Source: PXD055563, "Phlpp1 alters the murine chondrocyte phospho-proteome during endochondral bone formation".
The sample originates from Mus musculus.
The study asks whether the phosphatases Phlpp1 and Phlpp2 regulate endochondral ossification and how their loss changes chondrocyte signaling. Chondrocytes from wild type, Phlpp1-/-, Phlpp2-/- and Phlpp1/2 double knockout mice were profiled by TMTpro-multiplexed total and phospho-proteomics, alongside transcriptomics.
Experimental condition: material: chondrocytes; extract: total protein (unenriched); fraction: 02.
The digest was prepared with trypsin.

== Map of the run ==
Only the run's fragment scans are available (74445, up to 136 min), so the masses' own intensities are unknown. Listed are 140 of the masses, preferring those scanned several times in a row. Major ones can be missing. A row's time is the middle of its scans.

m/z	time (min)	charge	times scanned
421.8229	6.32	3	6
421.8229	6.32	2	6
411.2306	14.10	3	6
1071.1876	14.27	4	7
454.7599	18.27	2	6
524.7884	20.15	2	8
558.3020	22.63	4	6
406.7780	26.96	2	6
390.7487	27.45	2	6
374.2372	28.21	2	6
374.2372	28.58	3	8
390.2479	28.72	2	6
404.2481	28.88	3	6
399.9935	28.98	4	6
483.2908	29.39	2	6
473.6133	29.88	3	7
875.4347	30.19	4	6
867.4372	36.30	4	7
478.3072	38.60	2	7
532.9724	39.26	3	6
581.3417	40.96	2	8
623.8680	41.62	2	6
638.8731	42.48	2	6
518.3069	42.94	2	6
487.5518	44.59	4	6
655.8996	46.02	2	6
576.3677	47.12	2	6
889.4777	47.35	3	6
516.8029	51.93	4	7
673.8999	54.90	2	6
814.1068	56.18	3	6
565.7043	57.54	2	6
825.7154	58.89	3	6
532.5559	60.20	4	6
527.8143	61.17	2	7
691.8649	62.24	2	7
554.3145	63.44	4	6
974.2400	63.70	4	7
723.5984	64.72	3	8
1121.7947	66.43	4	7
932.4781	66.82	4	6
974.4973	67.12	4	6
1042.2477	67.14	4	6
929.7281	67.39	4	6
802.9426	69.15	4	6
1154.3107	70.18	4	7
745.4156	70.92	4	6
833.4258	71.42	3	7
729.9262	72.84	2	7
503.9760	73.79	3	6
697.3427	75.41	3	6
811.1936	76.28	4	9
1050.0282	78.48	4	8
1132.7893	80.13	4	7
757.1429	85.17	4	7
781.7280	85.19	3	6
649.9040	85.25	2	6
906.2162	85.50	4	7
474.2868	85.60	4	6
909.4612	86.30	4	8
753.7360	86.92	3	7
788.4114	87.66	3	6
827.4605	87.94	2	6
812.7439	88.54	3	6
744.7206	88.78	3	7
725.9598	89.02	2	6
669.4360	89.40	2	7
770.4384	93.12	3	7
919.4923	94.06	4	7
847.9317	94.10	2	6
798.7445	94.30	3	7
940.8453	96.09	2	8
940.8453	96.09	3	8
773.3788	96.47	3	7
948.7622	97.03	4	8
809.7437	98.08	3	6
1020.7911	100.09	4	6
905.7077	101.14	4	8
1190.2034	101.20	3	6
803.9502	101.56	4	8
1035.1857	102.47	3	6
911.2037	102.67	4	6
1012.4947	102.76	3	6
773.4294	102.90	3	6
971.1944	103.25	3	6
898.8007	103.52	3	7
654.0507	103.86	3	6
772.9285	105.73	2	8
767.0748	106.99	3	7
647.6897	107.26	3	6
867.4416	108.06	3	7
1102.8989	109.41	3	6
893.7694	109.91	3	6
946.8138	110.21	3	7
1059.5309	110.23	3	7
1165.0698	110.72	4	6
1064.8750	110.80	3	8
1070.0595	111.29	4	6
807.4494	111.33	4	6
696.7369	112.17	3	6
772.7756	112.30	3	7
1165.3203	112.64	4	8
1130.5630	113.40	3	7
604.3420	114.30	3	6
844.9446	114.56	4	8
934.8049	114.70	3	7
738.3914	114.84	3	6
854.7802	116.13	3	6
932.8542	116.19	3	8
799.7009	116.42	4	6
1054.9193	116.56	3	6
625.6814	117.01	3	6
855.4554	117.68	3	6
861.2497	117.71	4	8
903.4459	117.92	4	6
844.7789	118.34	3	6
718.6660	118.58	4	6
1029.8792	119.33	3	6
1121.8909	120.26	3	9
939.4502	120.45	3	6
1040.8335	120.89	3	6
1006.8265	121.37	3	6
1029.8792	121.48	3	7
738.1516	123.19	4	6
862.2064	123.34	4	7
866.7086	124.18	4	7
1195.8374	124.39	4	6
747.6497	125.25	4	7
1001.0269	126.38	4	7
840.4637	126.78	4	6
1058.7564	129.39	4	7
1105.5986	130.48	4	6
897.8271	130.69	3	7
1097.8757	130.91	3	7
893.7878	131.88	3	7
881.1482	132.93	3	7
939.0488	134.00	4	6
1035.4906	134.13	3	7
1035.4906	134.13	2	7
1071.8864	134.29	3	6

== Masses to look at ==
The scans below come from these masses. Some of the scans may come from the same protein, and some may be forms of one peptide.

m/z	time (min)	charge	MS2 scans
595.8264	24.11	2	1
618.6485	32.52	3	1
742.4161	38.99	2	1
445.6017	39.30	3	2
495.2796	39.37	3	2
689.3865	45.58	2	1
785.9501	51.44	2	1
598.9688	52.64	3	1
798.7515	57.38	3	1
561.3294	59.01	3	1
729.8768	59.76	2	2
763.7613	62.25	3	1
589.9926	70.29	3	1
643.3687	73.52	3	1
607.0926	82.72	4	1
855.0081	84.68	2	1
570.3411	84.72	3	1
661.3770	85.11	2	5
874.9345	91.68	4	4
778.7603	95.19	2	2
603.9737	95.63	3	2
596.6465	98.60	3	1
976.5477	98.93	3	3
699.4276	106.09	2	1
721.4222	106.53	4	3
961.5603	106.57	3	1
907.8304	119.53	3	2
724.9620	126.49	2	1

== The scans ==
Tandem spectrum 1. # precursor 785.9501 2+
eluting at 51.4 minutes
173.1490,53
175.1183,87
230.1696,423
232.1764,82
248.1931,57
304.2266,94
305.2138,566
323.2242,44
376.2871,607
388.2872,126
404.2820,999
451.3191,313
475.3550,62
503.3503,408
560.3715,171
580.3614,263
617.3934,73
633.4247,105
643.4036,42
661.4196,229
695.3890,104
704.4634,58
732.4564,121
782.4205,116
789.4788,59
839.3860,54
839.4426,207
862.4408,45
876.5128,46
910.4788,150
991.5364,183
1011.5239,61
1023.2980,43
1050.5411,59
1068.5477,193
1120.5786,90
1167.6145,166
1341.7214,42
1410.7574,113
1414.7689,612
Matched peaks:
cleaved tag 305.2138
a1+ 376.2871
b1+ 404.2820
y1+ 451.3191
a2+ 475.3550
b2+ 503.3503
b3+ 560.3715
y2+ 580.3614
a4+ 633.4247
b4-H2O+ 643.4036
b4+ 661.4196
y3+ 695.3890
a5+ 704.4634
b5+ 732.4564
y4+ 782.4205
b6+ 789.4788
y5+ 839.4426
b7+ 876.5128
y6+ 910.4788
b8+ 991.5364
y7+ 1011.5239
y8-H2O+ 1050.5411
y8+ 1068.5477
b9+ 1120.5786
y9+ 1167.6145
Rank 1: [TMTpro]-VVGTAGSDEK[TMTpro]
Probability: 99%
Protein: Prostaglandin reductase 1 (Ptgr1, Q91YR9)

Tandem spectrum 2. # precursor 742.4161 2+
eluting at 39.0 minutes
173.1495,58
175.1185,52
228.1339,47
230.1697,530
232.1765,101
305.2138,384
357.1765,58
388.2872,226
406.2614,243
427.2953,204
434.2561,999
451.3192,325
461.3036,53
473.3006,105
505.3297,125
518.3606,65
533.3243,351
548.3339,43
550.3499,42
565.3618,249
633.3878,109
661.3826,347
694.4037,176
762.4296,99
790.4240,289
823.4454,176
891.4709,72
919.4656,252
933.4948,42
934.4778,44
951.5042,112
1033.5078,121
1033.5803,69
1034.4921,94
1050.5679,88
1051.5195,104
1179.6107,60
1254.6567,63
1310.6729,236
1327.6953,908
Matched peaks:
VQ internal 228.1339
cleaved tag 305.2138
VQE internal 357.1765
a1+ 406.2614
b1+ 434.2561
y1+ 451.3192
a2+ 505.3297
b2+ 533.3243
y2-NH3+ 548.3339
y2+ 565.3618
a3+ 633.3878
b3+ 661.3826
y3+ 694.4037
a4+ 762.4296
b4+ 790.4240
y4+ 823.4454
a5+ 891.4709
b5+ 919.4656
y5-H2O+ 933.4948
y5-NH3+ 934.4778
y5+ 951.5042
b6+ 1033.5078
y6+ 1050.5679
Rank 1: [TMTpro]-EVQEENK[TMTpro]
Probability: 99%
Protein: Kinectin (Ktn1, Q61595)

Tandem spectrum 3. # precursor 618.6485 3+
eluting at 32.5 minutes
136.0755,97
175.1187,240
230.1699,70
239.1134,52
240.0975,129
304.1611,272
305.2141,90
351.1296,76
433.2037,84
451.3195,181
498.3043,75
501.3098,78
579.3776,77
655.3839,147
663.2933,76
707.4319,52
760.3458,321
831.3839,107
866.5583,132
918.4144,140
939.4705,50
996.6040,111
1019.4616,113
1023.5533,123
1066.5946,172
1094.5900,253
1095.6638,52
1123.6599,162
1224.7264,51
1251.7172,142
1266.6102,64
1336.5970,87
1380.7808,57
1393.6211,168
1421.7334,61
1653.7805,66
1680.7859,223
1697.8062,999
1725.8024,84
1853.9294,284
Matched peaks:
immonium Y 136.0755
y1+ 175.1187
y2+ 304.1611
cleaved tag 305.2141
y3+ 433.2037
b2-NH3+ 501.3098
b4-NH3+ 655.3839
y5+ 663.2933
y6+ 760.3458
y7+ 831.3839
y8+ 918.4144
y9+ 1019.4616
b7+ 1023.5533
a8+ 1066.5946
b8+ 1094.5900
y12+ 1336.5970
y13+ 1393.6211
b11+ 1421.7334
parent+ 1853.9294
Rank 1: [TMTpro]-RGPGYTSAPTEEER
Probability: 99%
Protein: Isoform 3 of Fragile X messenger ribonucleoprotein 1 (Fmr1, P35922-3)

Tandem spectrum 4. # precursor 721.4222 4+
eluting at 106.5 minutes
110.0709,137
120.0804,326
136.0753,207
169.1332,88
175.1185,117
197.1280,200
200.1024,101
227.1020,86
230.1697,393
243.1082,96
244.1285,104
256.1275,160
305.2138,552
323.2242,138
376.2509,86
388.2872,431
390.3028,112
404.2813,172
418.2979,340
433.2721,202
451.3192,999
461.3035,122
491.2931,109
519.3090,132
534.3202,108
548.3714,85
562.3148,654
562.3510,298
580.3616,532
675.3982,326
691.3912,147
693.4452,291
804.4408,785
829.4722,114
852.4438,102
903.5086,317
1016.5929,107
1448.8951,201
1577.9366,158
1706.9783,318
Matched peaks:
AQ internal 200.1024
GNA internal 243.1082
cleaved tag 305.2138
b1+ 433.2721
y1+ 451.3192
a2+ 534.3202
b2+ 562.3148
y2-H2O+ 562.3510
y2+ 580.3616
b3+ 675.3982
K[TMTpro]EE internal 691.3912
y3+ 693.4452
b4+ 804.4408
b5+ 903.5086
b6+ 1016.5929
b7+ 1448.8951
b8+ 1577.9366
b9+ 1706.9783
Rank 1: [TMTpro]-QEIEVLK[TMTpro]EEIGNAQLEK[TMTpro]
Probability: 99%
Protein: Kinectin (Ktn1, Q61595)

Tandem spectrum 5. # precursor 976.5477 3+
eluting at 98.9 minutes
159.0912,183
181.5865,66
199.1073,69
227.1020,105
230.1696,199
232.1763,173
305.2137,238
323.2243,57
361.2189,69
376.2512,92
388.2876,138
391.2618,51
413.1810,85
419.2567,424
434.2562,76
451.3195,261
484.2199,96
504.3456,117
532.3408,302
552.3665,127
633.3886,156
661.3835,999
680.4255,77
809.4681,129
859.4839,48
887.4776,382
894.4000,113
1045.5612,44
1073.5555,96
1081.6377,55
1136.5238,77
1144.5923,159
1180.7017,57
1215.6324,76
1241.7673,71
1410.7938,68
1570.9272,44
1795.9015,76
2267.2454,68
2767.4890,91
Matched peaks:
immonium W 159.0912
EP-CO internal 199.1073
EP internal 227.1020
cleaved tag 305.2137
a1+ 391.2618
PEW internal 413.1810
b1+ 419.2567
y1+ 451.3195
PEWA internal 484.2199
a2+ 504.3456
b2+ 532.3408
y2+ 552.3665
a3+ 633.3886
b3+ 661.3835
y3+ 680.4255
y4+ 809.4681
a5+ 859.4839
b5+ 887.4776
a6+ 1045.5612
b6+ 1073.5555
b7+ 1144.5923
b8+ 1215.6324
y5+ 1241.7673
y8+ 1570.9272
y15+ 2267.2454
Rank 1: [TMTpro]-NLEPEWAAAATEVK[TMTpro]EQTK[TMTpro]
Probability: 99%
Protein: Protein disulfide-isomerase A6 (Pdia6, Q922R8)

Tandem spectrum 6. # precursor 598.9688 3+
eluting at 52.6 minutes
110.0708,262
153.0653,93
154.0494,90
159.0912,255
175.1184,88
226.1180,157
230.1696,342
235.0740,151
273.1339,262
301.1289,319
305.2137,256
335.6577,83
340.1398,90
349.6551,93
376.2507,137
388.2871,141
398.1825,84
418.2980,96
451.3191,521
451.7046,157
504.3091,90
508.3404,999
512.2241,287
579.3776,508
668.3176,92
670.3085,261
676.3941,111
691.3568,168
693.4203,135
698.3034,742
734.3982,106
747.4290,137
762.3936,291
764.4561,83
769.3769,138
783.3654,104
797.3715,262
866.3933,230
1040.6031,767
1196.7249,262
Matched peaks:
immonium H 110.0708
immonium W 159.0912
SM[Oxidation] internal 235.0740
a2+ 273.1339
b2+ 301.1289
cleaved tag 305.2137
b3-H2O+ 340.1398
b6++ 349.6551
GPGW internal 398.1825
y1+ 451.3191
y2+ 508.3404
b5+ 512.2241
y3+ 579.3776
a6+ 670.3085
y4-NH3+ 676.3941
y4+ 693.4203
b6+ 698.3034
y5-NH3+ 747.4290
y5+ 764.4561
a7+ 769.3769
b7+ 797.3715
b8-H2O+ 866.3933
Rank 1: HYGPGWVSM[Oxidation]ANAGK[TMTpro]
Probability: 99%
Protein: Peptidyl-prolyl cis-trans isomerase B (Ppib, P24369)

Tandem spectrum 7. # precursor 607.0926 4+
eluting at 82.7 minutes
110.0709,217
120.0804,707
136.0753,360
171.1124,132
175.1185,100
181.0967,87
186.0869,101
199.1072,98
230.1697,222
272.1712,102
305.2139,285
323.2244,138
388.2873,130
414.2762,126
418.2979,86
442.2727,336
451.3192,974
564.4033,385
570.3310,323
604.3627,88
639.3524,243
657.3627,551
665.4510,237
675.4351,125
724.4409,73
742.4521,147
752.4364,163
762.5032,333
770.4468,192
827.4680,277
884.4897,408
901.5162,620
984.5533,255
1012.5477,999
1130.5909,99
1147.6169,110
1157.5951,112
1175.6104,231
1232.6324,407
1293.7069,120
Matched peaks:
immonium H 110.0709
immonium F 120.0804
immonium Y 136.0753
LG internal 171.1124
PT-H2O internal 181.0967
GQ internal 186.0869
PT internal 199.1072
cleaved tag 305.2139
a1+ 414.2762
b1+ 442.2727
y1+ 451.3192
y2+ 564.4033
b2+ 570.3310
b3-H2O+ 639.3524
b3+ 657.3627
y3+ 665.4510
a4+ 742.4521
b4-H2O+ 752.4364
y4+ 762.5032
b4+ 770.4468
b5+ 827.4680
b6+ 884.4897
a7+ 984.5533
b7+ 1012.5477
a8+ 1147.6169
b8-H2O+ 1157.5951
b8+ 1175.6104
b9+ 1232.6324
Rank 1: [TMTpro]-HQSLGGQYGVQGFPTIK[TMTpro]
Probability: 99%
Protein: Protein disulfide-isomerase A6 (Pdia6, Q922R8)

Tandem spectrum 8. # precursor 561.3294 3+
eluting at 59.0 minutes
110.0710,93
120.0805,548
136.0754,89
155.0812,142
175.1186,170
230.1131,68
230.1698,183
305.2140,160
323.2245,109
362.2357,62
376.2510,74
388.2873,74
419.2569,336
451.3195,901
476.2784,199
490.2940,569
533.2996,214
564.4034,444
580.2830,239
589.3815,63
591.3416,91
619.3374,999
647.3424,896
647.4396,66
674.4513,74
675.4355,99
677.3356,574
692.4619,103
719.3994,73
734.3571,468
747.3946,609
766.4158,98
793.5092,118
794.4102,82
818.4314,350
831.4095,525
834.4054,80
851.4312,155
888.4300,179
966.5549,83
Matched peaks:
TQ internal 230.1131
cleaved tag 305.2140
b1+ 419.2569
y1+ 451.3195
b2+ 490.2940
y2+ 564.4034
a3+ 591.3416
b3+ 619.3374
y3-H2O+ 674.4513
y3-NH3+ 675.4355
y3+ 692.4619
a4+ 719.3994
b4+ 747.3946
y4+ 793.5092
b5+ 818.4314
Rank 1: [TMTpro]-NAEQAATQLK[TMTpro]
Probability: 99%
Protein: Kinectin (Ktn1, Q61595)
Apparently also in the isolation window: [TMTpro]-GGGGNFGPGPGSNFR, charge 3, m/z 561.28; its peaks: y1+ 175.1186, b3+ 476.2784, b4+ 533.2996, y5+ 580.2830, b5+ 647.3424, y6+ 677.3356, y7+ 734.3571, b6+ 794.4102, y8+ 831.4095, b7+ 851.4312, y9+ 888.4300

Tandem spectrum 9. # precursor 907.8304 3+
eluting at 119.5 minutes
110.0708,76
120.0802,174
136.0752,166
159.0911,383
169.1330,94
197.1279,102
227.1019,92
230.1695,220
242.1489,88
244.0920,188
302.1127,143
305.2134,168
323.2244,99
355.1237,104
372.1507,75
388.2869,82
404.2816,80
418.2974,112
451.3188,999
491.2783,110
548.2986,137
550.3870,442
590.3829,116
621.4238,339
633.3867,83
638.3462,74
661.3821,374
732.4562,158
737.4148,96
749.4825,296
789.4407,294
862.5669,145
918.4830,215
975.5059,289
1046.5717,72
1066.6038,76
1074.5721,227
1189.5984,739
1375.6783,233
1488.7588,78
Matched peaks:
immonium W 159.0911
LQ internal 242.1489
QD internal 244.0920
DW internal 302.1127
cleaved tag 305.2134
QDQ internal 372.1507
y1+ 451.3188
b2+ 491.2783
b3+ 548.2986
y2+ 550.3870
y3+ 621.4238
a4+ 633.3867
b4+ 661.3821
y4-NH3+ 732.4562
y4+ 749.4825
b5+ 789.4407
y5+ 862.5669
b6+ 918.4830
b7+ 975.5059
a8+ 1046.5717
b8+ 1074.5721
b9+ 1189.5984
b10+ 1375.6783
b11+ 1488.7588
Rank 1: [TMTpro]-GEGLQEGVDWLQDQIQAVK[TMTpro]
Probability: 99%
Protein: ADP-ribosylation factor-like protein 6 (Arl6, O88848)

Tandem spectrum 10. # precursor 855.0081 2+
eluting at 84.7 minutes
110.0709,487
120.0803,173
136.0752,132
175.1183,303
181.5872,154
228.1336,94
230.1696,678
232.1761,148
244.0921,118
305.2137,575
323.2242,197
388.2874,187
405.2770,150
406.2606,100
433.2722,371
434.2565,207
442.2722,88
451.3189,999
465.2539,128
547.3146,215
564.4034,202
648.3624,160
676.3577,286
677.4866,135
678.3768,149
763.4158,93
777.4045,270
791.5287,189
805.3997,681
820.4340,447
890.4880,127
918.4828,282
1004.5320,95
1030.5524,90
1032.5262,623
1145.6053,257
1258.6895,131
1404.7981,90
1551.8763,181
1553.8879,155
Matched peaks:
LN internal 228.1336
NE internal 244.0921
cleaved tag 305.2137
a1+ 405.2770
b1+ 433.2722
y1+ 451.3189
b2+ 547.3146
y2+ 564.4034
a3+ 648.3624
b3+ 676.3577
y3+ 677.4866
a4+ 777.4045
y4+ 791.5287
b4+ 805.3997
a5+ 890.4880
b5+ 918.4828
a6+ 1004.5320
b6+ 1032.5262
b7+ 1145.6053
b8+ 1258.6895
Rank 1: [TMTpro]-QNEELNLLK[TMTpro]
Probability: 99%
Protein: Kinectin (Ktn1, Q61595)

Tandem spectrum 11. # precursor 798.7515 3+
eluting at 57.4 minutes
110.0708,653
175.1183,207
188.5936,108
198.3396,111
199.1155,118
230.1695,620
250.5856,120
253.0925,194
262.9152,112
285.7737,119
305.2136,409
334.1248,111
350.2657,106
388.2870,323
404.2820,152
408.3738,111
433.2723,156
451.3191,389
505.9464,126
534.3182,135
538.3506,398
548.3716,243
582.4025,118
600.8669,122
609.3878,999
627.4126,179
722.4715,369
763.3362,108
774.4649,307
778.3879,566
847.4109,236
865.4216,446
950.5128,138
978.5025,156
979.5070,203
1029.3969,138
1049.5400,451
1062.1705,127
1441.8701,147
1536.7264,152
Matched peaks:
immonium H 110.0708
DH internal 253.0925
cleaved tag 305.2136
b1+ 433.2723
y1+ 451.3191
b2+ 534.3182
y2+ 538.3506
y3+ 609.3878
y4+ 722.4715
b4+ 778.3879
b5-H2O+ 847.4109
b5+ 865.4216
a6+ 950.5128
b6+ 978.5025
b7+ 1049.5400
Rank 1: [TMTpro]-QTEDSLANEQDHLASK[TMTpro]
Probability: 99%
Protein: Kinectin (Ktn1, Q61595)

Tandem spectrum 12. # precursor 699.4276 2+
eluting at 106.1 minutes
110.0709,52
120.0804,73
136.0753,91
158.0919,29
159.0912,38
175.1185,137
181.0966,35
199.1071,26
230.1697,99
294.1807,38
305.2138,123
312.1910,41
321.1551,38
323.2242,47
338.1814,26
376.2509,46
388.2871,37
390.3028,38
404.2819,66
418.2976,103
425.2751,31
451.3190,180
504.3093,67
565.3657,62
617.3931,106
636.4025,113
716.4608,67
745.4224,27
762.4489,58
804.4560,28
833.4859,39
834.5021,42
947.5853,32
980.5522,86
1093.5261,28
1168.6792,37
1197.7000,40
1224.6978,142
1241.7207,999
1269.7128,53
Matched peaks:
immonium F 120.0804
immonium Y 136.0753
y1-NH3+ 158.0919
y1+ 175.1185
PTL-H2O internal 294.1807
cleaved tag 305.2138
PTL internal 312.1910
y2-NH3+ 321.1551
y2+ 338.1814
a1+ 390.3028
b1+ 418.2976
PTLI internal 425.2751
b2+ 565.3657
b3+ 636.4025
y6-NH3+ 745.4224
y6+ 762.4489
y7+ 833.4859
b5+ 834.5021
b6+ 947.5853
y8+ 980.5522
Rank 1: [TMTpro]-LFAPTLIYR
Probability: 99%
Protein: Sterol O-acyltransferase 1 (Soat1, Q61263)

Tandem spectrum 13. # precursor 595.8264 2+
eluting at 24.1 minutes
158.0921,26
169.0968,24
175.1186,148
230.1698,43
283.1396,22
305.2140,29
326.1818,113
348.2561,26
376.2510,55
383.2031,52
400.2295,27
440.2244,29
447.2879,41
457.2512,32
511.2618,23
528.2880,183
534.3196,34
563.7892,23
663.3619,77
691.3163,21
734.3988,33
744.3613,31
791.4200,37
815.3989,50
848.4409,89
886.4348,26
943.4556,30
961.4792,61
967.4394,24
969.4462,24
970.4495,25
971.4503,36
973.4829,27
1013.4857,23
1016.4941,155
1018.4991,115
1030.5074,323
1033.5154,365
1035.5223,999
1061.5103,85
Matched peaks:
y1-NH3+ 158.0921
y1+ 175.1186
AGGP internal 283.1396
cleaved tag 305.2140
y3-NH3+ 326.1818
a1+ 348.2561
b1+ 376.2510
y4-NH3+ 383.2031
y4+ 400.2295
y5-NH3+ 440.2244
b2+ 447.2879
y5+ 457.2512
y6-NH3+ 511.2618
y6+ 528.2880
b3+ 534.3196
b4+ 663.3619
b5+ 734.3988
y8+ 744.3613
b6+ 791.4200
y9+ 815.3989
b7+ 848.4409
Rank 1: [TMTpro]-AASEAGGPAR
Probability: 99%
Protein: Insulin receptor substrate 1 (Irs1, P35569)

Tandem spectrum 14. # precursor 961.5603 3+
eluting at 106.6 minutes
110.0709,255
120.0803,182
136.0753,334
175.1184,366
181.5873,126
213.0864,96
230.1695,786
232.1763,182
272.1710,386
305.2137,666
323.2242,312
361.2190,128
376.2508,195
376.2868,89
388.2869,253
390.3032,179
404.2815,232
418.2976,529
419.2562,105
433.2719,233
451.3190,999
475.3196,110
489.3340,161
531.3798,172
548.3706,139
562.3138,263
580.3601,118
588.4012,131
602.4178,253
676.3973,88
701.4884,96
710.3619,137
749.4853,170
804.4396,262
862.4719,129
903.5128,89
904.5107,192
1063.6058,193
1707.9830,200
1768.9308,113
The same neutral mass as scan 4, at another charge and at about the same time. Recurring here: that scan's b1+, b2+, b4+, b5+, y1+ and y2+.
Matched peaks:
cleaved tag 305.2137
b1+ 433.2719
y1+ 451.3190
b2+ 562.3138
y2+ 580.3601
b4+ 804.4396
b5+ 903.5128
y7+ 1063.6058
Rank 1: [TMTpro]-QEIEVLK[TMTpro]EEIGNAQLEK[TMTpro]
Probability: 90%
Protein: Kinectin (Ktn1, Q61595)

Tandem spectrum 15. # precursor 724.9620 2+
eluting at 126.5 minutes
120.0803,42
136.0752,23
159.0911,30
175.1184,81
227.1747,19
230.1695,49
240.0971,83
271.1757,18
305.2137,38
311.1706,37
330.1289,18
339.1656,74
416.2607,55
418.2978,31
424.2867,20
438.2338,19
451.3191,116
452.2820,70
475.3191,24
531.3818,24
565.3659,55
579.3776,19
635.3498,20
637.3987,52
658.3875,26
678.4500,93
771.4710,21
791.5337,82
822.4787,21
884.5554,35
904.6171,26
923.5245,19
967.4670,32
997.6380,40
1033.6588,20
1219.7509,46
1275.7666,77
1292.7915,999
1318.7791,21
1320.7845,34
Matched peaks:
immonium F 120.0803
y1+ 175.1184
y2-NH3+ 271.1757
cleaved tag 305.2137
y3+ 416.2607
a1+ 424.2867
b1+ 452.2820
b2+ 565.3659
y5+ 658.3875
b3+ 678.4500
y6+ 771.4710
b4+ 791.5337
y7+ 884.5554
b5+ 904.6171
y8+ 997.6380
b6+ 1033.6588
Rank 1: [TMTpro]-FILILEQIR
Probability: 99%
Protein: Sterol O-acyltransferase 1 (Soat1, Q61263)

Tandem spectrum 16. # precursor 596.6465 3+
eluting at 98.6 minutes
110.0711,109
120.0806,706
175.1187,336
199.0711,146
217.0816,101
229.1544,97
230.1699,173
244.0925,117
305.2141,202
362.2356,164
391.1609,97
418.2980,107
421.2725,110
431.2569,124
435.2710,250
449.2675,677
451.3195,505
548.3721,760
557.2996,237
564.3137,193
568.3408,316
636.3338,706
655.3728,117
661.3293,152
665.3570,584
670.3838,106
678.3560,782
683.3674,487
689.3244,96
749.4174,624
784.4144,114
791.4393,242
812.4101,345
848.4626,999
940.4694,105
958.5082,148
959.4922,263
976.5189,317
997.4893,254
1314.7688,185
Matched peaks:
immonium F 120.0806
y1+ 175.1187
SE-H2O internal 199.0711
SE internal 217.0816
NE internal 244.0925
cleaved tag 305.2141
b1+ 362.2356
NEF internal 391.1609
a2+ 421.2725
b2-H2O+ 431.2569
y3+ 435.2710
b2+ 449.2675
y4+ 564.3137
a3+ 568.3408
a4+ 655.3728
y5-NH3+ 661.3293
b4-H2O+ 665.3570
y5+ 678.3560
b4+ 683.3674
a5+ 784.4144
y6+ 791.4393
b5+ 812.4101
y7+ 848.4626
b6+ 940.4694
y8-H2O+ 958.5082
y8-NH3+ 959.4922
y8+ 976.5189
b7+ 997.4893
Rank 1: [TMTpro]-GSFSEQGINEFLR
Probability: 99%
Protein: Protein disulfide-isomerase A6 (Pdia6, Q922R8)

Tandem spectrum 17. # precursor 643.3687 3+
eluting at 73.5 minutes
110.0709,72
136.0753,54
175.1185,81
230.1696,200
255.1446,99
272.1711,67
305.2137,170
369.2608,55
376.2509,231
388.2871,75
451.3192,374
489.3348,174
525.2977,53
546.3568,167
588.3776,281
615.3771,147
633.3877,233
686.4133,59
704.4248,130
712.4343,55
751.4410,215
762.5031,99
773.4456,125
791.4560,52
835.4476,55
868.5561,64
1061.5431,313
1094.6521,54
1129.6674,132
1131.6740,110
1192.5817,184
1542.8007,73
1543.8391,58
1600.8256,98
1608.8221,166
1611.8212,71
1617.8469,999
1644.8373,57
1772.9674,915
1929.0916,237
Matched peaks:
y1+ 175.1185
y2-NH3+ 255.1446
y2+ 272.1711
cleaved tag 305.2137
b1++ 369.2608
b2+ 868.5561
b4+ 1094.6521
b8+ 1543.8391
Rank 1: [TMTpro]-K[TMTpro]MPETFSNLPR
Probability: 90%
Protein: NEDD4 family-interacting protein 1 (Ndfip1, Q8R0W6)

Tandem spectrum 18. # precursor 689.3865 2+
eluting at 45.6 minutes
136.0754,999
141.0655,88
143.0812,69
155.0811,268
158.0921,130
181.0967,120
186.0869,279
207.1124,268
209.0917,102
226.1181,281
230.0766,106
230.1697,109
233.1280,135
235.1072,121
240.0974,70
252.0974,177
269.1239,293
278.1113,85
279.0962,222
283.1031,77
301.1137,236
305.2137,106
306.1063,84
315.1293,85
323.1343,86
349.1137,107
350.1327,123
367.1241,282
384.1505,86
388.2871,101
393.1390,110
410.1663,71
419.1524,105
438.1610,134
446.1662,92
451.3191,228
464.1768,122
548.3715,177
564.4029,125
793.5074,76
Compared with scan 8, this peptide measures about 304.21 Da lighter. Recurring here: scan 8's y1+, y2+ and y4+. Shifted by that mass: scan 8's b2+ to 186.0869, b3+ to 315.1293.
Matched peaks:
a2+ 158.0921
b2+ 186.0869
cleaved tag 305.2137
b3+ 315.1293
y1+ 451.3191
y2+ 564.4029
y4+ 793.5074
Rank 1: NAEQAATQLK[TMTpro]
Probability: 80%
Other possibilities: another sequence or form, probability 20%
Protein: Kinectin (Ktn1, Q61595), if the peptide is right

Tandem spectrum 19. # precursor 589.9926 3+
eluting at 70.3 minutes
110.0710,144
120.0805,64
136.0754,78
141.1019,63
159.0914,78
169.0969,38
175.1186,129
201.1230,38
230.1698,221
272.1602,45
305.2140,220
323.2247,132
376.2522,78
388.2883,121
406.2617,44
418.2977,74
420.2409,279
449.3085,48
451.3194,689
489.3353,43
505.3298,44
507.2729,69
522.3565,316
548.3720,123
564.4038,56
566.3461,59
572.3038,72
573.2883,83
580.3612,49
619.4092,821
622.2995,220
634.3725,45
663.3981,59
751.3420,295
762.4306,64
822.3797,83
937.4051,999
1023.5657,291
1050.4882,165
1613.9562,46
Matched peaks:
PA-CO internal 141.1019
PA internal 169.0969
cleaved tag 305.2140
b1+ 420.2409
y1+ 451.3194
y2-NH3+ 505.3298
b2+ 507.2729
y2+ 522.3565
y3+ 619.4092
b3+ 622.2995
b4+ 751.3420
b5+ 822.3797
b6+ 937.4051
b7+ 1050.4882
Rank 1: [TMTpro]-N[Deamidated]SDEADLVPAK[TMTpro]
Probability: 99%
Protein: Chromobox protein homolog 1 (Cbx1, P83917)

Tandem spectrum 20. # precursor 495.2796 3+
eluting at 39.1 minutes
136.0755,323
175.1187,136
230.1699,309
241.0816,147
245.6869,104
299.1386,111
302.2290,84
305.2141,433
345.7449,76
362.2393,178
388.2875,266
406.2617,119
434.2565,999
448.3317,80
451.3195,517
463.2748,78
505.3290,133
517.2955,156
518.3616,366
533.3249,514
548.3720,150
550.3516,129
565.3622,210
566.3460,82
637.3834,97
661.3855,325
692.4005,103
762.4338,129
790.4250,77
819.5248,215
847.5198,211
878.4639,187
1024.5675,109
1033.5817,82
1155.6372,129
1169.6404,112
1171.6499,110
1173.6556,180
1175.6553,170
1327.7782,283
Same neutral mass as scan 2, at another charge and at about the same time. Recurring here: that scan's b1+, b2+, b3+, b4+, y1+ and y2+.
Matched peaks:
cleaved tag 305.2141
a1+ 406.2617
b1+ 434.2565
y1+ 451.3195
a2+ 505.3290
b2+ 533.3249
y2+ 565.3622
b3+ 661.3855
a4+ 762.4338
b4+ 790.4250
Rank 1: [TMTpro]-EVQEENK[TMTpro]
Probability: 99%
Protein: Kinectin (Ktn1, Q61595)

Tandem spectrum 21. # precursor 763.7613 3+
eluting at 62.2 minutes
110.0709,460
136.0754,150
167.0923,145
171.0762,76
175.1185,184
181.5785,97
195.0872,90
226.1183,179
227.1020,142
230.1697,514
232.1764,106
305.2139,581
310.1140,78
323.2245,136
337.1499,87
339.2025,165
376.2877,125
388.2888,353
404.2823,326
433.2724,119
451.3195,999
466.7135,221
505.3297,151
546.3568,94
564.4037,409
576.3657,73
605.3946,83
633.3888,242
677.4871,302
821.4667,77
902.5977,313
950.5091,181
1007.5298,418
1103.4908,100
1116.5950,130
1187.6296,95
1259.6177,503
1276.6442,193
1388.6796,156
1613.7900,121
Matched peaks:
immonium H 110.0709
GH-CO internal 167.0923
GH internal 195.0872
QP internal 226.1183
cleaved tag 305.2139
GHD internal 310.1140
PQL internal 339.2025
a1+ 376.2877
b1+ 404.2823
y1+ 451.3195
b2+ 505.3297
y2+ 564.4037
a3+ 605.3946
b3+ 633.3888
y3+ 677.4871
b5+ 821.4667
y5+ 902.5977
b6+ 950.5091
b7+ 1007.5298
b9+ 1259.6177
Rank 1: [TMTpro]-VTQSTEGHDQPQLIK[TMTpro]
Probability: 99%
Protein: cGMP-dependent protein kinase 2 (Prkg2, Q61410)

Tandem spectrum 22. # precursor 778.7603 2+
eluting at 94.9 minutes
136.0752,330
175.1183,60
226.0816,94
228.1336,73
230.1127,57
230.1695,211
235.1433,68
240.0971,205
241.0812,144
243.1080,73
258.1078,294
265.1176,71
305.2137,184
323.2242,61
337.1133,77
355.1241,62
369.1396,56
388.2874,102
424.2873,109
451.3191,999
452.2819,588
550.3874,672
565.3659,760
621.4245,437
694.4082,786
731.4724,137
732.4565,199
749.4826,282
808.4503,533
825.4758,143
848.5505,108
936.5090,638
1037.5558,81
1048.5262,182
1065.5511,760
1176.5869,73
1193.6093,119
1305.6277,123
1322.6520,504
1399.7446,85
Matched peaks: nothing assigned
Rank 1: unidentified
Seems to contain ions of: [TMTpro]-FLENQEQEYVQAVK[TMTpro], charge 3, m/z 778.43; its peaks: y1+ 451.3191, y2+ 550.3874, b2+ 565.3659, y3+ 621.4245, b3+ 694.4082, y4+ 749.4826, b4+ 808.4503, y5+ 848.5505, b5+ 936.5090, b6+ 1065.5511, b7+ 1193.6093, b8+ 1322.6520

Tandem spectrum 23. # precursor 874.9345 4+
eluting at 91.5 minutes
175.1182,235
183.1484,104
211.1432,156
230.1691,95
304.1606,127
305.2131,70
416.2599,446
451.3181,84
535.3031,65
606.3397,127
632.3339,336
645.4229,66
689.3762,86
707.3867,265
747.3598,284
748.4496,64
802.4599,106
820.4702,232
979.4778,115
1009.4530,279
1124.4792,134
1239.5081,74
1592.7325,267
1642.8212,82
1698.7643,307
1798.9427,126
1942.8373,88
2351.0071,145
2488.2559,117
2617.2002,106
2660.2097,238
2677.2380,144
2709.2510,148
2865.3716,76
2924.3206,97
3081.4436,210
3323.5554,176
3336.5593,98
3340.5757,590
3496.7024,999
Matched peaks:
y1+ 175.1182
IP-CO internal 183.1484
IP internal 211.1432
cleaved tag 305.2131
y3+ 416.2599
b2+ 535.3031
b3+ 606.3397
y5+ 632.3339
b4-H2O+ 689.3762
b4+ 707.3867
y6+ 747.3598
b5-H2O+ 802.4599
b5+ 820.4702
y8+ 1009.4530
y9+ 1124.4792
y10+ 1239.5081
y14+ 1698.7643
b14+ 1798.9427
y16+ 1942.8373
y20-NH3+ 2351.0071
b20+ 2488.2559
y23-NH3+ 2660.2097
y23+ 2677.2380
b23+ 2865.3716
b25+ 3081.4436
parent+ 3496.7024
Rank 1: [TMTpro]-TEATIPLVPGRDEDFVGRDDFDDTDQLR
Probability: 90%
Protein: NEDD4 family-interacting protein 1 (Ndfip1, Q8R0W6)

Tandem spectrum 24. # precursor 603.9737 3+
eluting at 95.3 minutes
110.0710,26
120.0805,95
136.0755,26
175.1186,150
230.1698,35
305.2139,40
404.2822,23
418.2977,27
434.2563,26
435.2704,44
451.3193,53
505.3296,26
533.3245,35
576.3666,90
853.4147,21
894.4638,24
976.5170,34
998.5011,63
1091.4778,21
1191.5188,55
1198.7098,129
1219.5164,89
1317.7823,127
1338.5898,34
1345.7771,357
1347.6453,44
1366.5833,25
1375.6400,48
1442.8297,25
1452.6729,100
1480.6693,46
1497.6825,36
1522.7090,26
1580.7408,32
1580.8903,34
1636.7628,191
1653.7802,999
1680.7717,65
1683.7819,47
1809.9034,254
Matched peaks:
immonium F 120.0805
y1+ 175.1186
cleaved tag 305.2139
y3+ 435.2704
y8+ 976.5170
a10+ 1347.6453
b10+ 1375.6400
b11+ 1522.7090
parent+ 1809.9034
Rank 1: [TMTpro]-GSFSEQGINEFLR with a sodium ion in place of a proton (+21.982 Da) (unlocalised)
Probability: 35%
Other possibilities: another sequence or form, probability 65%
Protein: Protein disulfide-isomerase A6 (Pdia6, Q922R8), if the peptide is right

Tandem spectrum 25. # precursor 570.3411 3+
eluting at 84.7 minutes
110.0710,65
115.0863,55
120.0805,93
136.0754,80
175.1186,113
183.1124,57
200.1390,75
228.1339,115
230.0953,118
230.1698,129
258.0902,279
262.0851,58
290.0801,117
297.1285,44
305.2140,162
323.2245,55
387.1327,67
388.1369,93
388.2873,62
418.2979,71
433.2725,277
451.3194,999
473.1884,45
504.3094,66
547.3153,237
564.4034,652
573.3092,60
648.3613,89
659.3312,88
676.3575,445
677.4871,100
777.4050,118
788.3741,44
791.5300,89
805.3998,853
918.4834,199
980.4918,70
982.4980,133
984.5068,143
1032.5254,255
The same neutral mass as scan 10, at another charge and at about the same time. Recurring here: that scan's b3+, b4+, b5+, b6+, y1+, y2+, y3+ and y4+.
Matched peaks:
LN-CO internal 200.1390
LN internal 228.1339
cleaved tag 305.2140
b1+ 433.2725
y1+ 451.3194
b2+ 547.3153
y2+ 564.4034
a3+ 648.3613
b3-NH3+ 659.3312
b3+ 676.3575
y3+ 677.4871
a4+ 777.4050
b4-NH3+ 788.3741
y4+ 791.5300
b4+ 805.3998
b5+ 918.4834
b6+ 1032.5254
Rank 1: [TMTpro]-QNEELNLLK[TMTpro]
Probability: 99%
Protein: Kinectin (Ktn1, Q61595)

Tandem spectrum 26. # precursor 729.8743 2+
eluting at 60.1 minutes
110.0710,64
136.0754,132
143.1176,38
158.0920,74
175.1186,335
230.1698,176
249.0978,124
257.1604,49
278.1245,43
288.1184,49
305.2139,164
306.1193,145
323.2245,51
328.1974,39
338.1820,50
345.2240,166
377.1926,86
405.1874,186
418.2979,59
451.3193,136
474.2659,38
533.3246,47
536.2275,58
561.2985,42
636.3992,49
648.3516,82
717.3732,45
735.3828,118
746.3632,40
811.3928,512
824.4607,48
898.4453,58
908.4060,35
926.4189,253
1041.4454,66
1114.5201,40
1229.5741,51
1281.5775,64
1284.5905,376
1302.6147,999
Matched peaks:
immonium Y 136.0754
y1-NH3+ 158.0920
y1+ 175.1186
y2-NH3+ 257.1604
SEA internal 288.1184
cleaved tag 305.2139
y3-NH3+ 328.1974
y3+ 345.2240
b1+ 418.2979
y4+ 474.2659
b2+ 533.3246
y5+ 561.2985
b3+ 648.3516
b4-H2O+ 717.3732
b4+ 735.3828
y7+ 811.3928
b5+ 898.4453
y8-H2O+ 908.4060
y8+ 926.4189
y9+ 1041.4454
b7+ 1114.5201
Rank 1: [TMTpro]-LDDSYSEAVR
Probability: 99%
Protein: Kinectin (Ktn1, Q61595)

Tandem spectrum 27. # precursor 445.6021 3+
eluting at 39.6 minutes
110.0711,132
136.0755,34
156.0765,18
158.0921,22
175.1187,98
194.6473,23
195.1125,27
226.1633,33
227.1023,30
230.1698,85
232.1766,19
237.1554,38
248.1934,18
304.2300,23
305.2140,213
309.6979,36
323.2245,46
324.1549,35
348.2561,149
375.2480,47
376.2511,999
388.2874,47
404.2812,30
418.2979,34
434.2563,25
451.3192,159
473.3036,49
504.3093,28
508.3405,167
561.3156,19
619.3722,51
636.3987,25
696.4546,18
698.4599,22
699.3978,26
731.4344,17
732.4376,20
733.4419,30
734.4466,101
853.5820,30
Matched peaks:
PP internal 195.1125
y1++ 226.1633
PE internal 227.1023
cleaved tag 305.2140
PPE internal 324.1549
a1+ 348.2561
b1+ 376.2511
y1+ 451.3192
b2+ 473.3036
y2+ 508.3405
y3-NH3+ 619.3722
y3+ 636.3987
b4+ 699.3978
Rank 1: [TMTpro]-APPEQGK[TMTpro]
Probability: 99%
Protein: Sterol O-acyltransferase 1 (Soat1, Q61263)

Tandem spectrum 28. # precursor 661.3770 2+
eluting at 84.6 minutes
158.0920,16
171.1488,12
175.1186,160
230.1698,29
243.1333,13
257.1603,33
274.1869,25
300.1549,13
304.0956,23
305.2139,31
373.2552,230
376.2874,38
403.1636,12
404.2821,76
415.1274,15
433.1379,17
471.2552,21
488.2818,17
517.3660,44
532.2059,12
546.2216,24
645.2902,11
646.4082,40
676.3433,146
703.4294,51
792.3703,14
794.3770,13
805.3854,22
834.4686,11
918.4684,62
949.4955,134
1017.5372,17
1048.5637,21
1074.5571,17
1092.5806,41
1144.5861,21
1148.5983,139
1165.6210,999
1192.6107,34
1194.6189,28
Matched peaks:
y1-NH3+ 158.0920
y1+ 175.1186
LE internal 243.1333
y2-NH3+ 257.1603
y2+ 274.1869
LEG internal 300.1549
GMD internal 304.0956
cleaved tag 305.2139
y3+ 373.2552
a1+ 376.2874
GMDV internal 403.1636
b1+ 404.2821
EGMD internal 433.1379
y4-NH3+ 471.2552
y4+ 488.2818
b2+ 517.3660
b3+ 646.4082
y6+ 676.3433
b4+ 703.4294
y7+ 805.3854
b5+ 834.4686
y8+ 918.4684
b6+ 949.4955
b7+ 1048.5637
Rank 1: [TMTpro]-VLEGMDVVR
Probability: 99%
Protein: Peptidyl-prolyl cis-trans isomerase B (Ppib, P24369)

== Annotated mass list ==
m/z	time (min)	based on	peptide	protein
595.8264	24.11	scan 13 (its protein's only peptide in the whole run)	[TMTpro]-AASEAGGPAR	Irs1 (rests on one peptide)
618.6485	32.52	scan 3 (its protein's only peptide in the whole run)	[TMTpro]-RGPGYTSAPTEEER	Fmr1 (rests on one peptide)
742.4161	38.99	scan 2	[TMTpro]-EVQEENK[TMTpro]	Ktn1
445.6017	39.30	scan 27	[TMTpro]-APPEQGK[TMTpro]	Soat1
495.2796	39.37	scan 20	[TMTpro]-EVQEENK[TMTpro]	Ktn1
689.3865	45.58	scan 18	NAEQAATQLK[TMTpro] (uncertain)	Ktn1, if the peptide is right
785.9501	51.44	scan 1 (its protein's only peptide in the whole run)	[TMTpro]-VVGTAGSDEK[TMTpro]	Ptgr1 (rests on one peptide)
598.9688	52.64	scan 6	HYGPGWVSM[Oxidation]ANAGK[TMTpro]	Ppib
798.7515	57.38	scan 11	[TMTpro]-QTEDSLANEQDHLASK[TMTpro]	Ktn1
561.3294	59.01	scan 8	[TMTpro]-NAEQAATQLK[TMTpro]	Ktn1
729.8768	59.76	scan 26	[TMTpro]-LDDSYSEAVR	Ktn1
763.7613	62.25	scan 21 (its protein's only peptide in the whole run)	[TMTpro]-VTQSTEGHDQPQLIK[TMTpro]	Prkg2 (rests on one peptide)
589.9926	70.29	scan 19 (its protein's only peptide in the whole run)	[TMTpro]-N[Deamidated]SDEADLVPAK[TMTpro]	Cbx1 (rests on one peptide)
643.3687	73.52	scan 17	[TMTpro]-K[TMTpro]MPETFSNLPR	Ndfip1
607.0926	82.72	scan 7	[TMTpro]-HQSLGGQYGVQGFPTIK[TMTpro]	Pdia6
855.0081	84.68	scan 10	[TMTpro]-QNEELNLLK[TMTpro]	Ktn1
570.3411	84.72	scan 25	[TMTpro]-QNEELNLLK[TMTpro]	Ktn1
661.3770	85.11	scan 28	[TMTpro]-VLEGMDVVR	Ppib
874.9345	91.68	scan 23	[TMTpro]-TEATIPLVPGRDEDFVGRDDFDDTDQLR	Ndfip1
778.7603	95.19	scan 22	not assigned	-
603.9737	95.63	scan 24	[TMTpro]-GSFSEQGINEFLR and a sodium ion in place of a proton (+21.982 Da), position not fixed by the fragments (only a guess)	Pdia6, if the peptide is right
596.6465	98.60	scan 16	[TMTpro]-GSFSEQGINEFLR	Pdia6
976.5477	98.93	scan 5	[TMTpro]-NLEPEWAAAATEVK[TMTpro]EQTK[TMTpro]	Pdia6
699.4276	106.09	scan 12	[TMTpro]-LFAPTLIYR	Soat1
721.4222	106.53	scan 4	[TMTpro]-QEIEVLK[TMTpro]EEIGNAQLEK[TMTpro]	Ktn1
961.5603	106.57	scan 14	[TMTpro]-QEIEVLK[TMTpro]EEIGNAQLEK[TMTpro]	Ktn1
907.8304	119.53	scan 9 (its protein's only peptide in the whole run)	[TMTpro]-GEGLQEGVDWLQDQIQAVK[TMTpro]	Arl6 (rests on one peptide)
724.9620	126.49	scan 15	[TMTpro]-FILILEQIR	Soat1

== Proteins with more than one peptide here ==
- Scans 2, 4, 8, 10, 11, 14, 20, 25 and 26: 6 peptides of Kinectin (Ktn1, Q61595). These scans cover residues 481-490, 621-636, 839-855, 945-951 and 1217-1235 of its 1327 residues. Scan 18 may belong here too.
- Scans 5, 7 and 16: 3 peptides of Protein disulfide-isomerase A6 (Pdia6, Q922R8). These scans cover residues 86-102, 195-212 and 374-386 of its 440 residues. Scan 24 may belong here too.
- Scans 6 and 28: 2 peptides of Peptidyl-prolyl cis-trans isomerase B (Ppib, P24369). These scans cover residues 132-145 and 172-180 of its 216 residues.
- Scans 12, 15 and 27: 3 peptides of Sterol O-acyltransferase 1 (Soat1, Q61263). These scans cover residues 104-110, 244-252 and 291-299 of its 540 residues.
- Scans 17 and 23: 2 peptides of NEDD4 family-interacting protein 1 (Ndfip1, Q8R0W6). These scans cover residues 84-111 and 204-214 of its 221 residues.